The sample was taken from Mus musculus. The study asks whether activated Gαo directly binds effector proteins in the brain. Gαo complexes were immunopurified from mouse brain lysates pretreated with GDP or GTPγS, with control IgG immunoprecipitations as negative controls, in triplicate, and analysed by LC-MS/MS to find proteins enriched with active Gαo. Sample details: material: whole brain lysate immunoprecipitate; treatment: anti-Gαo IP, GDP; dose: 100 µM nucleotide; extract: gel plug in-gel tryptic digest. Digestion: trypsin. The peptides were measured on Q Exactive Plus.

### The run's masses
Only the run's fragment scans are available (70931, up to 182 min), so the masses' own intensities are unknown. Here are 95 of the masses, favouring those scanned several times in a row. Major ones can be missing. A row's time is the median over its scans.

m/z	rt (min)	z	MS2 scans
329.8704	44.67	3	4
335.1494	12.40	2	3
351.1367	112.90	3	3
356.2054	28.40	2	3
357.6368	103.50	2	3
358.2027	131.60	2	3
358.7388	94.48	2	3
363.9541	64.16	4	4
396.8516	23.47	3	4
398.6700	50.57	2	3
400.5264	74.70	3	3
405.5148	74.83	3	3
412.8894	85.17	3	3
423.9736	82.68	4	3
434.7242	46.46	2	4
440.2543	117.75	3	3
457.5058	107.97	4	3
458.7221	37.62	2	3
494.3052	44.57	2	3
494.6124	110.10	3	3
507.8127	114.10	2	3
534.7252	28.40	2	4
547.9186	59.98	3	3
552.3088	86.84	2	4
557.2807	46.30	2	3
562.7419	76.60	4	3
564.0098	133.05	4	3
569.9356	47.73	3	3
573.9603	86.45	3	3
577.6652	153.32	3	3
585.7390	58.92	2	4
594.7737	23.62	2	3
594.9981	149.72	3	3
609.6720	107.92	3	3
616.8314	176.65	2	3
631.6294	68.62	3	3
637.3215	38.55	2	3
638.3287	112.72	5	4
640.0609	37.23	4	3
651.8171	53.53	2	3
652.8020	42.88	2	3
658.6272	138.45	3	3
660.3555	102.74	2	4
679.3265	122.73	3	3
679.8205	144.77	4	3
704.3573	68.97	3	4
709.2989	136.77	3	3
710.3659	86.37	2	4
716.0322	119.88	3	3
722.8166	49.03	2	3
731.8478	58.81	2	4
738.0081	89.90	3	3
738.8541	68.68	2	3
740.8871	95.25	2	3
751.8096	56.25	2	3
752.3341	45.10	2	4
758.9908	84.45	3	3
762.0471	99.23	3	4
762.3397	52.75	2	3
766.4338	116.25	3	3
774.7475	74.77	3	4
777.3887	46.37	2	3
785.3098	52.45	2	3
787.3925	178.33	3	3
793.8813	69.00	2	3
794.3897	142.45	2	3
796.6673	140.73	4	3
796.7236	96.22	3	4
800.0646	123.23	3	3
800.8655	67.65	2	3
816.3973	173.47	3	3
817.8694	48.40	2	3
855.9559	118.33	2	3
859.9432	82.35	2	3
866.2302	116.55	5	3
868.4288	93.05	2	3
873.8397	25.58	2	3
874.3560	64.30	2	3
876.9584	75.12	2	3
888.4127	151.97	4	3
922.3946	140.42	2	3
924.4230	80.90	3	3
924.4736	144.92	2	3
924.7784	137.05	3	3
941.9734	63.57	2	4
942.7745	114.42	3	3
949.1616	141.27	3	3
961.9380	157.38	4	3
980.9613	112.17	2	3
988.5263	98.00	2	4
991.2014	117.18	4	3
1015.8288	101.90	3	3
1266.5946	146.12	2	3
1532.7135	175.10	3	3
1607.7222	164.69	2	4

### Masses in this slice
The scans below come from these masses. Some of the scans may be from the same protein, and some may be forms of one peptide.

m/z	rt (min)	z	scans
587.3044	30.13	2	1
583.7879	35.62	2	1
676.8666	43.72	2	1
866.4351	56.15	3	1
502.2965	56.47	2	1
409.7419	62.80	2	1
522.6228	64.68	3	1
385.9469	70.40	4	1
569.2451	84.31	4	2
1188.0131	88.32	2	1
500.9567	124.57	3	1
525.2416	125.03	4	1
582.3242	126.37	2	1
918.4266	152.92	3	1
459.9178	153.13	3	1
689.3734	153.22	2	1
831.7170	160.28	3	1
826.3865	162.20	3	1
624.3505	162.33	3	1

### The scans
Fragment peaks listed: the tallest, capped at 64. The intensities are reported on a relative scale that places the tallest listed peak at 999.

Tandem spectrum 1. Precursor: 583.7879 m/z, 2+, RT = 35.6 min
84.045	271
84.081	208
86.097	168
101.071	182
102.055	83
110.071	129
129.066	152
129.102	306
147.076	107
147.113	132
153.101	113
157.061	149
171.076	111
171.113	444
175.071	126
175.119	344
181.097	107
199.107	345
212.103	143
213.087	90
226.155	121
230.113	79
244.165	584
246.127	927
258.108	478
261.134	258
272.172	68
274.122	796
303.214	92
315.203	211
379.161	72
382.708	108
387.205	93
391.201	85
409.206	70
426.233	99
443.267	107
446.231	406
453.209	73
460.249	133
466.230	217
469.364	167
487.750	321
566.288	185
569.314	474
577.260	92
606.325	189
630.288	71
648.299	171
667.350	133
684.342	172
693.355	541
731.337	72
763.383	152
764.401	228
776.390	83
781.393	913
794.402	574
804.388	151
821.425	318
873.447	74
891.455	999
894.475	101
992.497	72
Annotation: imm(Q-NH3) = 84.045 | imm(K-NH3) = 84.081 | imm(Q) = 101.071 | y1-H2O = 129.102 | a2 = 147.076 | y1 = 147.113 | b2-H2O = 157.061 | b2 = 175.071 | y2-H2O = 226.155 | y2 = 244.165 | b3-H2O = 258.108 | y3 = 315.203 | int. SYQ = 379.161 | y4-NH3 = 426.233 | y8 2+ = 446.231 | y9-H2O 2+ = 487.750 | int. PTSYQ = 577.260 | y5 = 606.325 | int. PTSYQA = 648.299 | y6 = 693.355 | y7-H2O = 776.390 | y7 = 794.402 | y8-H2O = 873.447 | y8 = 891.455 | y9 = 992.497
Top hit: SSTPTSYQAPK, 0.99
From: Actin-binding LIM protein 3 (Ablim3, Q69ZX8)

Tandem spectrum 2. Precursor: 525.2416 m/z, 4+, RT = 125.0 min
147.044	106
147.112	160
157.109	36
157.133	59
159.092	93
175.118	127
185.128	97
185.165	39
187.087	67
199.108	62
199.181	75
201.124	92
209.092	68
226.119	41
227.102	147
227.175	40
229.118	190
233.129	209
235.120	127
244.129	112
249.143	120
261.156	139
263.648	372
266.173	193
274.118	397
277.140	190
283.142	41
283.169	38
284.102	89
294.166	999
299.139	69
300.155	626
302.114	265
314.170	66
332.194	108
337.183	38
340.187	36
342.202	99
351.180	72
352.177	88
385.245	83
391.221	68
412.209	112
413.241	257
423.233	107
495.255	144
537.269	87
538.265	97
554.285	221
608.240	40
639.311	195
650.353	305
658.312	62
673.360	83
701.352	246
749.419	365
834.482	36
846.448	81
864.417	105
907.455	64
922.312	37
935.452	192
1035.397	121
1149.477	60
Annotation: none
Top hit: none found

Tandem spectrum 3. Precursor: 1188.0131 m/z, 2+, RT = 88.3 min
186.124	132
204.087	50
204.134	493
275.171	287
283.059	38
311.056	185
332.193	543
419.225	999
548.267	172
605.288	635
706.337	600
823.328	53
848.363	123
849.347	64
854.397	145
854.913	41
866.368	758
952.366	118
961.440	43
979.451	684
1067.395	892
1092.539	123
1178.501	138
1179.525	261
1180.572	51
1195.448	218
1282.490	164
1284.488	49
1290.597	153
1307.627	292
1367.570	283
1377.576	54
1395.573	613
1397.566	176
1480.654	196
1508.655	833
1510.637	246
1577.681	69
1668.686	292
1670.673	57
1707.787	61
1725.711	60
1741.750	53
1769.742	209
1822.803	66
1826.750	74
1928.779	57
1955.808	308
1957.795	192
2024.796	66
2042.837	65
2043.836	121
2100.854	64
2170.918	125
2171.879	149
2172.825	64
Annotation: y2-H2O = 186.124 | y2 = 204.134 | y3 = 275.171 | y4 = 332.193 | y5 = 419.225 | y6 = 548.267 | y7 = 605.288 | b11 = 1377.576 | b17 = 2043.836 | b18 = 2100.854 | b19 = 2171.879
Top hit: MMC(+57.02)SELNNHFILIS(+79.97)GESGAGK, 0.70; alternatively NMLIDC(+57.02)ENQC(+57.02)VIIS(+79.97)GESGAGK, 0.10
The fragments do not clearly separate these candidates.

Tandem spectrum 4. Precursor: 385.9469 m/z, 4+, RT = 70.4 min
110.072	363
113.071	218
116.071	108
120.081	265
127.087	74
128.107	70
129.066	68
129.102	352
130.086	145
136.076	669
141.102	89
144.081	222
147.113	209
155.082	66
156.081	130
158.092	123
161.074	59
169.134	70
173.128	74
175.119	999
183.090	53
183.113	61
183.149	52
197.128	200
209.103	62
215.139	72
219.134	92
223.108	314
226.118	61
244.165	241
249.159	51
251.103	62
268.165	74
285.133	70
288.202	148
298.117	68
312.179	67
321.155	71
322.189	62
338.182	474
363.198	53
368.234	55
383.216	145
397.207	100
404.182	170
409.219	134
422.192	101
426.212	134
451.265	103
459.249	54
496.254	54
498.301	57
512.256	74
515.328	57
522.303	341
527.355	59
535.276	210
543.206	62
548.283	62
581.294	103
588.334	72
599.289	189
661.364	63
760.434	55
Annotation: imm(H) = 110.072 | imm(F) = 120.081 | imm(Y) = 136.076 | y1-NH3 = 158.092 | y1 = 175.119 | int. PAG = 226.118 | b2 = 285.133 | y2-NH3 = 321.155 | y2 = 338.182 | b3-H2O = 404.182 | b3 = 422.192 | y3 = 451.265 | b4 = 535.276 | y4-NH3 = 548.283
Top hit: HFHIPAGESNIYR, 0.99
From: Actin-binding LIM protein 3 (Ablim3, Q69ZX8)

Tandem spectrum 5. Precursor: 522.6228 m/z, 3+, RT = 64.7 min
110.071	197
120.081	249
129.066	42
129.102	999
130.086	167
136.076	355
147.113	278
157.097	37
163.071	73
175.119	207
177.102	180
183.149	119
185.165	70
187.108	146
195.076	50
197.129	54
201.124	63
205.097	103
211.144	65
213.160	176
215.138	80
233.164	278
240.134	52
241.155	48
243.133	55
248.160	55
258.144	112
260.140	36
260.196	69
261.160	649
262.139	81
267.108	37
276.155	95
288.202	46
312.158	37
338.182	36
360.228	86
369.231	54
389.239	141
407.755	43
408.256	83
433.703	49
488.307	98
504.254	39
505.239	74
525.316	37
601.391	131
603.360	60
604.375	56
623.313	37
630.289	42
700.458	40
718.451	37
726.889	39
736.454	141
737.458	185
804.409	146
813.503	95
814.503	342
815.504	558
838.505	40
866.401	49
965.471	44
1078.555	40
Annotation: imm(H) = 110.071 | y1-H2O = 129.102 | y1-NH3 = 130.086 | y1 = 147.113 | y2-H2O = 258.144 | y2 = 276.155 | b5 2+ = 312.158 | y3 = 389.239 | b7 2+ = 433.703 | y4 = 488.307 | y5 = 601.391 | b5 = 623.313 | y6 = 700.458 | y12 2+ = 726.889 | b7 = 866.401 | b8 = 965.471 | b9 = 1078.555
Top hit: LKEHDQDVLVLEK, 0.99
From: Rap guanine nucleotide exchange factor 4 (Rapgef4, Q9EQZ6)

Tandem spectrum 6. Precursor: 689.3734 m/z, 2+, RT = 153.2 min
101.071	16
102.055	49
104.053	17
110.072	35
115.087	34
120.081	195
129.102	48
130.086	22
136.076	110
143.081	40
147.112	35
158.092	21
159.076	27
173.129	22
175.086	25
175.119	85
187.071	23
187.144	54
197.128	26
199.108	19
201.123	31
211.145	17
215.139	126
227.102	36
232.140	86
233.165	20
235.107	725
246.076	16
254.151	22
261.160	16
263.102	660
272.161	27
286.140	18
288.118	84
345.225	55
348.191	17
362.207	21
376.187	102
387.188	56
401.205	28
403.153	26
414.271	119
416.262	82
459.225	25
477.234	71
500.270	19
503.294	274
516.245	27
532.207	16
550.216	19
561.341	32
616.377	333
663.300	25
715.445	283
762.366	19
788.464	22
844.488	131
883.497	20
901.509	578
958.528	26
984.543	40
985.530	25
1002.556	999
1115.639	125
Annotation: imm(E) = 102.055 | imm(F) = 120.081 | y1-NH3 = 158.092 | int. TG = 159.076 | int. IS-CO = 173.129 | y1 = 175.119 | int. GE = 187.071 | int. IT-CO = 187.144 | int. IT-H2O = 197.128 | int. IS = 201.123 | int. IT = 215.139 | y2 = 232.140 | int. FI-CO = 233.165 | a2 = 235.107 | int. ITG-H2O = 254.151 | int. FI = 261.160 | b2 = 263.102 | int. ITG = 272.161 | int. GEV = 286.140 | int. TGE = 288.118 | y3 = 345.225 | a3 = 348.191 | int. FIT = 362.207 | b3 = 376.187 | int. TGEV = 387.188 | int. ITGE = 401.205 | y4 = 416.262 | b4-H2O = 459.225 | b4 = 477.234 | y5 = 503.294 | b5-H2O = 516.245 | y6 = 616.377 | b6 = 663.300 | y7 = 715.445 | b7 = 762.366 | y8 = 844.488 | y9-H2O = 883.497 | y9 = 901.509 | y10-H2O = 984.543 | y10-NH3 = 985.530 | y10 = 1002.556 | y11 = 1115.639
Top hit: DFITGEVISALGR, 0.99
From: Actin-binding LIM protein 3 (Ablim3, Q69ZX8)

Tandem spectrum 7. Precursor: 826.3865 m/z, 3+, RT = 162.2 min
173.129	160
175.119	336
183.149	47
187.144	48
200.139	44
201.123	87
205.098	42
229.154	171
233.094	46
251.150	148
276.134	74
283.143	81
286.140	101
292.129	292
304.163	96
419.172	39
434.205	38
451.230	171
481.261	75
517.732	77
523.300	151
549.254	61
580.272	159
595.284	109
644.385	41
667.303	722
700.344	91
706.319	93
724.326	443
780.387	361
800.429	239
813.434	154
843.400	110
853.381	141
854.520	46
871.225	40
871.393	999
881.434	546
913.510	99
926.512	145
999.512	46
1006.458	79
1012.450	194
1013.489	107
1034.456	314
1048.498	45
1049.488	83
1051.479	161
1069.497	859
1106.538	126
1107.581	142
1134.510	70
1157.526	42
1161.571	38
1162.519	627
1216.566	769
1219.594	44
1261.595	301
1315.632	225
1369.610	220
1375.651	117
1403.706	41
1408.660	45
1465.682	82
Annotation: int. LS-CO = 173.129 | y1 = 175.119 | int. LS = 201.123 | int. FG = 205.098 | int. MT = 233.094 | b2 = 251.150 | int. YQ = 292.129 | y2 = 304.163 | y3-NH3 = 434.205 | y3 = 451.230 | b8 2+ = 517.732 | y4 = 580.272 | b5 = 595.284 | y5 = 667.303 | b6-H2O = 706.319 | b6 = 724.326 | y6 = 780.387 | a7 = 843.400 | b7-H2O = 853.381 | b7 = 871.393 | y7 = 881.434 | y16 2+ = 1006.458 | b8 = 1034.456 | y9-H2O = 1051.479 | y9 = 1069.497 | b9 = 1162.519 | y10 = 1216.566 | b10 = 1261.595 | y11 = 1315.632 | b11 = 1408.660 | b12 = 1465.682
Top hit: HLSQEEFYQVFGMTISEFER, 0.99
From: Actin-binding LIM protein 3 (Ablim3, Q69ZX8)

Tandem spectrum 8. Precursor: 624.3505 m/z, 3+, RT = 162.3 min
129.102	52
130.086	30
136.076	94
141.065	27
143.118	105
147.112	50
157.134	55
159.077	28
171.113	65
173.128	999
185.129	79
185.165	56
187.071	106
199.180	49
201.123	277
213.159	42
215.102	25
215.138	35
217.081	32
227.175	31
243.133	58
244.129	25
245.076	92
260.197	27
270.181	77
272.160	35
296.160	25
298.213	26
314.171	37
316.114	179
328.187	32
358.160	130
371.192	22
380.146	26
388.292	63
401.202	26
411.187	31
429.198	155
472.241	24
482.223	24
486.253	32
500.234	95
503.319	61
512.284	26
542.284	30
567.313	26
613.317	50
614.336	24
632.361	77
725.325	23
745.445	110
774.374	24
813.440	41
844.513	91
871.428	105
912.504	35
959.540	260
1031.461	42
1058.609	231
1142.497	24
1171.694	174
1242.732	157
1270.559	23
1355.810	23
Annotation: y1-H2O = 129.102 | y1-NH3 = 130.086 | y1 = 147.112 | int. LA-CO = 157.134 | int. AD-CO = 159.077 | a2 = 173.128 | int. LA = 185.129 | int. LV-CO = 185.165 | int. AD = 187.071 | b2 = 201.123 | int. LV = 213.159 | int. VD = 215.102 | int. EL-CO = 215.138 | int. DE-CO = 217.081 | int. EL = 243.133 | int. DK = 244.129 | int. DE = 245.076 | y2 = 260.197 | b3 = 272.160 | int. ELA-H2O = 296.160 | int. LAL = 298.213 | int. ELA = 314.171 | int. ADE = 316.114 | int. LVD = 328.187 | int. DEL = 358.160 | y3 = 388.292 | int. LADE = 429.198 | int. LEDK = 486.253 | y4 = 503.319 | y5 = 632.361 | y6 = 745.445 | b8 = 813.440 | y7 = 844.513 | b9 = 912.504 | y8 = 959.540 | y9 = 1058.609 | y10 = 1171.694 | y11 = 1242.732 | y12 = 1355.810
Top hit: SLADELALVDVLEDKLK, 0.99
From: L-lactate dehydrogenase B chain (Ldhb, P16125)

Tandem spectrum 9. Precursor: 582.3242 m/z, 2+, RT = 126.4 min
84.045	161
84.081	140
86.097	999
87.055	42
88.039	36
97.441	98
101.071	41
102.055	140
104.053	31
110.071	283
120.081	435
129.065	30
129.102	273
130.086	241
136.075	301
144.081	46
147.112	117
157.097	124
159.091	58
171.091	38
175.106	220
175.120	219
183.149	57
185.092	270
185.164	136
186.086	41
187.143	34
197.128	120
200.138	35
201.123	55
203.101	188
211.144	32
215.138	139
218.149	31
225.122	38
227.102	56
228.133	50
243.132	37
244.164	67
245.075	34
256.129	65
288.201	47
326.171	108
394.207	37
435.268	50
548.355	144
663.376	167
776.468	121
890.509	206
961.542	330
Annotation: imm(L/I) = 86.097 | imm(N) = 87.055 | imm(D) = 88.039 | imm(F) = 120.081 | a2 = 175.106 | y1 = 175.120 | b2-H2O = 185.092 | int. AN = 186.086 | int. NL-CO = 200.138 | b2 = 203.101 | int. NL = 228.133 | b3-H2O = 256.129 | y2 = 288.201 | y3 = 435.268 | y4 = 548.355 | y5 = 663.376 | y6 = 776.468 | y7 = 890.509 | y8 = 961.542
Top hit: TTANLDLFLR, 0.99
From: Rap guanine nucleotide exchange factor 4 (Rapgef4, Q9EQZ6)

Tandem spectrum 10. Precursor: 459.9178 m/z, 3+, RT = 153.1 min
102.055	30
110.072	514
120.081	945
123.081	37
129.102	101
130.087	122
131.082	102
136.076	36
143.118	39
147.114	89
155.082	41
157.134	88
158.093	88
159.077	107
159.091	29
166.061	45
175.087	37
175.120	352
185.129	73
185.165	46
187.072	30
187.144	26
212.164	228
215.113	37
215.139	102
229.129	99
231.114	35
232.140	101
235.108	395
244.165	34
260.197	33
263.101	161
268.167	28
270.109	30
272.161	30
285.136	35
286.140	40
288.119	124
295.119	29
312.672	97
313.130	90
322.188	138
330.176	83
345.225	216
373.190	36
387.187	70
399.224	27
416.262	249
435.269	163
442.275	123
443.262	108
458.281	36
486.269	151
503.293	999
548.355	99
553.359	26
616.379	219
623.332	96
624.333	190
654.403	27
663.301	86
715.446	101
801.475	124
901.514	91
Same neutral mass as scan 6, in a different charge state and at about the same time. Recurring here: that scan's y1, y2, y3, y4, y5, y6, y7 and y9.
Annotation: imm(E) = 102.055 | imm(F) = 120.081 | int. TG-CO = 131.082 | int. AL-CO = 157.134 | y1-NH3 = 158.093 | int. TG = 159.077 | y1 = 175.120 | int. AL = 185.129 | int. GE = 187.072 | int. IT-CO = 187.144 | y2-NH3 = 215.113 | int. IT = 215.139 | y2 = 232.140 | a2 = 235.108 | b2 = 263.101 | int. TGE-H2O = 270.109 | int. ITG = 272.161 | int. GEV = 286.140 | int. TGE = 288.119 | y3 = 345.225 | int. TGEV = 387.187 | int. GEVI = 399.224 | y4 = 416.262 | y5-NH3 = 486.269 | y5 = 503.293 | y6 = 616.379 | b6 = 663.301 | y7 = 715.446 | y9 = 901.514
Top hit: DFITGEVISALGR, 0.99
From: Actin-binding LIM protein 3 (Ablim3, Q69ZX8)

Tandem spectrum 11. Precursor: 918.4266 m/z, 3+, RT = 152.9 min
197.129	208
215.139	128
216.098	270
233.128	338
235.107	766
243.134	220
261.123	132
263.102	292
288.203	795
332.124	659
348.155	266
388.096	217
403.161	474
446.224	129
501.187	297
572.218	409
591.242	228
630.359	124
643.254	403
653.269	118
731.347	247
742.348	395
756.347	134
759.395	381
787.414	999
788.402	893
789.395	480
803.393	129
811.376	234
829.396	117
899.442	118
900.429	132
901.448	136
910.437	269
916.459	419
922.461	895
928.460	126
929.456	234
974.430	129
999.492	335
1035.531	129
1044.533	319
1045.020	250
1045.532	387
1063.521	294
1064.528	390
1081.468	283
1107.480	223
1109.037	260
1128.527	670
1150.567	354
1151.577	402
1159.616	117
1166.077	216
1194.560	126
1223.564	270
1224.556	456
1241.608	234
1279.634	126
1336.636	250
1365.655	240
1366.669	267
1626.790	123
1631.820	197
Annotation: y2 = 288.203 | y5 = 630.359 | y12-NH3 2+ = 756.347 | y6 = 759.395 | y7 = 922.461 | y8 = 1035.531 | b11-H2O = 1107.480 | y9 = 1150.567 | y9 13C = 1151.577 | y11 = 1365.655 | y11 13C = 1366.669
Top hit: C(+57.02)GYGESLGTLSPYSQDIYENLDLR picked at isotope +3, 0.90
From: Actin-binding LIM protein 3 (Ablim3, Q69ZX8)

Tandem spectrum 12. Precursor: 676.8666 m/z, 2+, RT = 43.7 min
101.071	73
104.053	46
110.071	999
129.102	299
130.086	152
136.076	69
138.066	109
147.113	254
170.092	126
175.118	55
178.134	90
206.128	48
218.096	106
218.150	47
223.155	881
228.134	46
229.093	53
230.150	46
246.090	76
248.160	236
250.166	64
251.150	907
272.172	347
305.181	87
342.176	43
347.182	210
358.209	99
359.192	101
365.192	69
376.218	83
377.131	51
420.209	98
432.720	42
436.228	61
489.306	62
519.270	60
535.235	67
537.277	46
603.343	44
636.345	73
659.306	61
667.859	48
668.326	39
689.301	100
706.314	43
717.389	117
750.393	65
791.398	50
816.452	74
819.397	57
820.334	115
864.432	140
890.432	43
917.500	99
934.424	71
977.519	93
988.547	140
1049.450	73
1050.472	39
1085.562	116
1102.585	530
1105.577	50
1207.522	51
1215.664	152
Annotation: imm(Q) = 101.071 | imm(H) = 110.071 | y1-H2O = 129.102 | y1-NH3 = 130.086 | y1 = 147.113 | a2 = 223.155 | int. LN = 228.134 | int. NN = 229.093 | y2-H2O = 230.150 | y2 = 248.160 | b2 = 251.150 | int. NNL = 342.176 | b3-H2O = 347.182 | y3-H2O = 358.209 | y6 2+ = 359.192 | b3 = 365.192 | y3 = 376.218 | b8 2+ = 432.720 | b4 = 436.228 | y4 = 489.306 | b5-H2O = 519.270 | b5 = 537.277 | y5 = 603.343 | b6 = 636.345 | prec-H2O 2+ = 667.859 | y6 = 717.389 | b7 = 750.393 | y7 = 816.452 | b8 = 864.432 | y8 = 917.500 | b9 = 977.519 | y9 = 988.547 | y10-NH3 = 1085.562 | y10 = 1102.585 | b10 = 1105.577 | y11 = 1215.664
Top hit: HLNATVNNLQTK, 0.99
From: Protein RUFY3 (Rufy3, Q9D394)

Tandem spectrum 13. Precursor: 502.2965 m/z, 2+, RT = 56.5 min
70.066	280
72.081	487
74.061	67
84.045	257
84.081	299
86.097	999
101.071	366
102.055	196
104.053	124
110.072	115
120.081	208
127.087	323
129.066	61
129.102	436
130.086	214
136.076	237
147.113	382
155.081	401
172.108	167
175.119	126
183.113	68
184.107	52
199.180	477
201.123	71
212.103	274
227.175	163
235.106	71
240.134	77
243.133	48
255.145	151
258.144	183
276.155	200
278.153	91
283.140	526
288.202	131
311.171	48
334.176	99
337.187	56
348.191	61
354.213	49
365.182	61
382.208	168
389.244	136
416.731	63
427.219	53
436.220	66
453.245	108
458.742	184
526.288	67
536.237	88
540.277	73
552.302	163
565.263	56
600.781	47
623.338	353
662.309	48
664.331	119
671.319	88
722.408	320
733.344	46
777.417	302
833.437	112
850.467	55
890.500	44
Annotation: imm(E-H2O) = 84.045 | imm(K-NH3) = 84.081 | imm(L/I) = 86.097 | imm(E) = 102.055 | imm(M) = 104.053 | y1-H2O = 129.102 | y1-NH3 = 130.086 | y1 = 147.113 | a2 = 199.180 | b2 = 227.175 | y2 = 278.153 | y4 = 536.237 | y5 = 664.331 | y6 = 777.417 | y7 = 890.500
Top hit: LILKEEMK, 0.99
From: Actin-binding LIM protein 3 (Ablim3, Q69ZX8)

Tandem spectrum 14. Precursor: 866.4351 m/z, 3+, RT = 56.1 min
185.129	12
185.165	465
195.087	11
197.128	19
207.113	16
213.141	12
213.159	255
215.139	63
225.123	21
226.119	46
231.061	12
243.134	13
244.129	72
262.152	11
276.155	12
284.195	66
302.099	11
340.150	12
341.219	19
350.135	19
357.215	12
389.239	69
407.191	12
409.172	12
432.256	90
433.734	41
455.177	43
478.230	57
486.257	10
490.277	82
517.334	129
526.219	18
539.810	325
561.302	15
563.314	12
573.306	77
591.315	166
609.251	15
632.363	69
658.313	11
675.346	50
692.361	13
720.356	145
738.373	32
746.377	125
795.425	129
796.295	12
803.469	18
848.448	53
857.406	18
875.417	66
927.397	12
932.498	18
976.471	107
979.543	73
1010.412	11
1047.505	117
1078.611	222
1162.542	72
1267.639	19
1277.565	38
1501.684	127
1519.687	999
Annotation: a2 = 215.139 | b2-H2O = 225.123 | b2 = 243.134 | y2 = 276.155 | y3 = 389.239 | y7 2+ = 433.734 | y8 2+ = 490.277 | y6 = 795.425 | y7-H2O = 848.448 | b14-NH3 2+ = 857.406 | y8 = 979.543 | y17-H2O 2+ = 1047.505
Top hit: ELELQISMRQEMELAMKM(+15.99)LEK picked at isotope +1, 0.35; alternatively ELELQISMRQEMELAM(+15.99)KMLEK picked at isotope +1, 0.20
The peaks do not settle the modification site.
From: Protein RUFY3 (Rufy3, Q9D394), if the peptide is right

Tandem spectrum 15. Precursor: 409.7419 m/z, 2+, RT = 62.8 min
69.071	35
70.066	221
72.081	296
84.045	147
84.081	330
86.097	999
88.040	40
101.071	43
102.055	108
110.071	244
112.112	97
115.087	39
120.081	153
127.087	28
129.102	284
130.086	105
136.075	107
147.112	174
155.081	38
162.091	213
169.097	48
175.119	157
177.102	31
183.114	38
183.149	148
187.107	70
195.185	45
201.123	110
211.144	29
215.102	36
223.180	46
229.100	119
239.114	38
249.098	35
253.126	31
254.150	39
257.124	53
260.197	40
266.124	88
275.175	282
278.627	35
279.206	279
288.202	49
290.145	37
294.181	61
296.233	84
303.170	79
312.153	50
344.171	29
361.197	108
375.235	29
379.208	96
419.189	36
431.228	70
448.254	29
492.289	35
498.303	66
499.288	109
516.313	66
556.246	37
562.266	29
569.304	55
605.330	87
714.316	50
Annotation: none
Top hit: none found
Some peaks fit a peptide that may have been co-isolated: HQLLEADISAHEDR, charge 4, m/z 409.20; its peaks: y1 = 175.119 | b2 = 266.124 | y2 = 290.145 | b3 = 379.208 | y3 = 419.189 | b4 = 492.289 | y4 = 556.246 | y6 = 714.316

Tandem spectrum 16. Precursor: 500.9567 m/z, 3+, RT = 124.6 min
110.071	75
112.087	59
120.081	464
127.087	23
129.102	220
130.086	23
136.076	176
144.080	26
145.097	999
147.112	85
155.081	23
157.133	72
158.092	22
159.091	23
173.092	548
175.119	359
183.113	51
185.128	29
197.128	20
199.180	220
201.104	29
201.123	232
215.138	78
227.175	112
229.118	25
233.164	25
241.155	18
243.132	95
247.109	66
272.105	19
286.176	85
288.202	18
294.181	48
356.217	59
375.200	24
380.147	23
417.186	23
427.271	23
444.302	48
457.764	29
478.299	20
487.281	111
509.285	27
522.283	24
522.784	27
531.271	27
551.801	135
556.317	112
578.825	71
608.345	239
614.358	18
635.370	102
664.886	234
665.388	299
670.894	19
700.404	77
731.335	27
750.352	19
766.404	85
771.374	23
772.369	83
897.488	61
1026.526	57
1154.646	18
Annotation: imm(R-NH3) = 112.087 | a2 = 145.097 | b2-H2O = 155.081 | int. AL-CO = 157.133 | y1-NH3 = 158.092 | b2 = 173.092 | y1 = 175.119 | int. SL-H2O = 183.113 | int. AL = 185.128 | int. SL = 201.123 | b3 = 286.176 | y2 = 288.202 | y11 2+ = 608.345 | y12 2+ = 664.886 | y12 2+ 13C = 665.388 | y13 2+ = 700.404
Top hit: TALARKEAAVN(+0.98)SLR, 0.35
From: Centrosomal protein of 131 kDa (Cep131, Q62036), if the peptide is right

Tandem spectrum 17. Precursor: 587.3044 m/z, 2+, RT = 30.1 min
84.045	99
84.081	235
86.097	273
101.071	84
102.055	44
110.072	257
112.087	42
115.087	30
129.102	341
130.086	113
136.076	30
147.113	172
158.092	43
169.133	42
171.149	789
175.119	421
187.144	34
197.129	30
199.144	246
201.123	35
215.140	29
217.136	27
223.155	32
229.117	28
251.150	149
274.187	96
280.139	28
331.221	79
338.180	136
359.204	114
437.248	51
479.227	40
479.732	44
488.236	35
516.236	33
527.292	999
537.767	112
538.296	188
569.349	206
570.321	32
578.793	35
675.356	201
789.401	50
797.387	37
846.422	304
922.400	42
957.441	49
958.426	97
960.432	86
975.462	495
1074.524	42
Annotation: imm(E-H2O) = 84.045 | imm(E) = 102.055 | imm(H) = 110.072 | imm(R-NH3) = 112.087 | imm(Y) = 136.076 | y1-NH3 = 158.092 | a2 = 171.149 | y1 = 175.119 | b2 = 199.144 | int. TV = 201.123 | int. VE = 229.117 | y2 = 338.180 | y3 = 437.248 | y8-H2O 2+ = 479.227 | y8-H2O 2+ 13C = 479.732 | y8 2+ = 488.236 | y9 2+ = 537.767 | y4 = 538.296 | prec-NH3 2+ = 578.793 | y5 = 675.356 | y6 = 789.401 | y7 = 846.422 | y8-H2O = 957.441 | y8-NH3 = 958.426 | y8 = 975.462 | y9 = 1074.524
Top hit: VVEGNHTVYR, 0.99
From: Cytohesin-1 (Cyth1, Q9QX11)

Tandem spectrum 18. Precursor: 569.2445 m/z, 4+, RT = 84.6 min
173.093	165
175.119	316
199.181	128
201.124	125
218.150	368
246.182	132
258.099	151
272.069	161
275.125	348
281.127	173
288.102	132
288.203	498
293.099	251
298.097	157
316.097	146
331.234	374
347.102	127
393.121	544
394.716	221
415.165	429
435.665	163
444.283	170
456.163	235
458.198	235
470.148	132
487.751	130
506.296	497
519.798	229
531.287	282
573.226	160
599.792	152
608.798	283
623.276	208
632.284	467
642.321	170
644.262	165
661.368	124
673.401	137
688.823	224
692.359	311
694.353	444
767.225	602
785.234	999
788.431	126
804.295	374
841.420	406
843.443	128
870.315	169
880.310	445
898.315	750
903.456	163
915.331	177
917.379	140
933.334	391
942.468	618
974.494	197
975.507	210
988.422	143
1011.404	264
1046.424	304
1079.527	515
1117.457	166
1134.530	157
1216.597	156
Annotation: none
Top hit: none found

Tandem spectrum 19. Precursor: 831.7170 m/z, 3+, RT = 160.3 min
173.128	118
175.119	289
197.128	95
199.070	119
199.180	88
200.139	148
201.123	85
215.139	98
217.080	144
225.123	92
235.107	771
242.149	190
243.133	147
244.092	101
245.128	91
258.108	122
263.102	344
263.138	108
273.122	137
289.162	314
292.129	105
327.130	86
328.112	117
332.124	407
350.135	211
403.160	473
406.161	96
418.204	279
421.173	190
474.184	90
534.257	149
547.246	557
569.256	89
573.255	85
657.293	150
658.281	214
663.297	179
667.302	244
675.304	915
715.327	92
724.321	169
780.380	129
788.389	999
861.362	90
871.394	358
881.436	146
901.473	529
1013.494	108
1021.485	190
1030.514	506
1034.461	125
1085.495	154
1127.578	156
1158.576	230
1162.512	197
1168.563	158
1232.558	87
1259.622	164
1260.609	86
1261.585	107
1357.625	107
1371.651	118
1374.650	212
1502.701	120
Relative to scan 7, the neutral mass is about 15.99 Da heavier. Recurring here: scan 7's b7, b8, b9, b10, y1, y5, y6 and y7. Shifted by that mass: scan 7's y9 to 1085.495, y10 to 1232.558.
Annotation: y1 = 175.119 | b9-NH3 2+ = 573.255 | y5 = 667.302 | b6 = 724.321 | y6 = 780.380 | b7 = 871.394 | y7 = 881.436 | b8 = 1034.461 | y9 = 1085.495 | b9 = 1162.512 | y10-CH4SO = 1168.563 | y10 = 1232.558 | b10 = 1261.585
Top hit: HLSQEEFYQVFGM(+15.99)TISEFER, 0.99
From: Actin-binding LIM protein 3 (Ablim3, Q69ZX8)

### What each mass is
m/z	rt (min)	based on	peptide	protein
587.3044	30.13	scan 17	VVEGNHTVYR	Cyth1
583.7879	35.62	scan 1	SSTPTSYQAPK	Ablim3
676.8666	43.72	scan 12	HLNATVNNLQTK	Rufy3
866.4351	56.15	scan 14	ELELQISMRQEMELAMKM(+15.99)LEK picked at isotope +1 (only a guess)	Rufy3, if the peptide is right
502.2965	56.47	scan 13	LILKEEMK	Ablim3
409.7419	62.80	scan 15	no label	-
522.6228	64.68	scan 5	LKEHDQDVLVLEK	Rapgef4
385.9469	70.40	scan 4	HFHIPAGESNIYR	Ablim3
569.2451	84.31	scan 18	no label	-
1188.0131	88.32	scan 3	MMC(+57.02)SELNNHFILIS(+79.97)GESGAGK (uncertain)	-
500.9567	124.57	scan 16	TALARKEAAVN(+0.98)SLR (only a guess)	Cep131, if the peptide is right
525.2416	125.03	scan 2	no label	-
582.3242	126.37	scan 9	TTANLDLFLR	Rapgef4
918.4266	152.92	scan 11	C(+57.02)GYGESLGTLSPYSQDIYENLDLR picked at isotope +3	Ablim3
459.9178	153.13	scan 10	DFITGEVISALGR	Ablim3
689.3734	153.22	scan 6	DFITGEVISALGR	Ablim3
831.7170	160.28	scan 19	HLSQEEFYQVFGM(+15.99)TISEFER	Ablim3
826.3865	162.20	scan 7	HLSQEEFYQVFGMTISEFER	Ablim3
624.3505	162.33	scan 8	SLADELALVDVLEDKLK	Ldhb

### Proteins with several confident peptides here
- Scans 1, 4, 6, 7, 10, 11, 13 and 19: 6 peptides of Actin-binding LIM protein 3 (Ablim3, Q69ZX8). These scans cover residues 87-99, 344-367, 418-441, 524-531 and 647-666 of its 682 residues.
- Scans 5 and 9: 2 peptides of Rap guanine nucleotide exchange factor 4 (Rapgef4, Q9EQZ6). These scans cover residues 467-479 and 809-818 of its 1011 residues.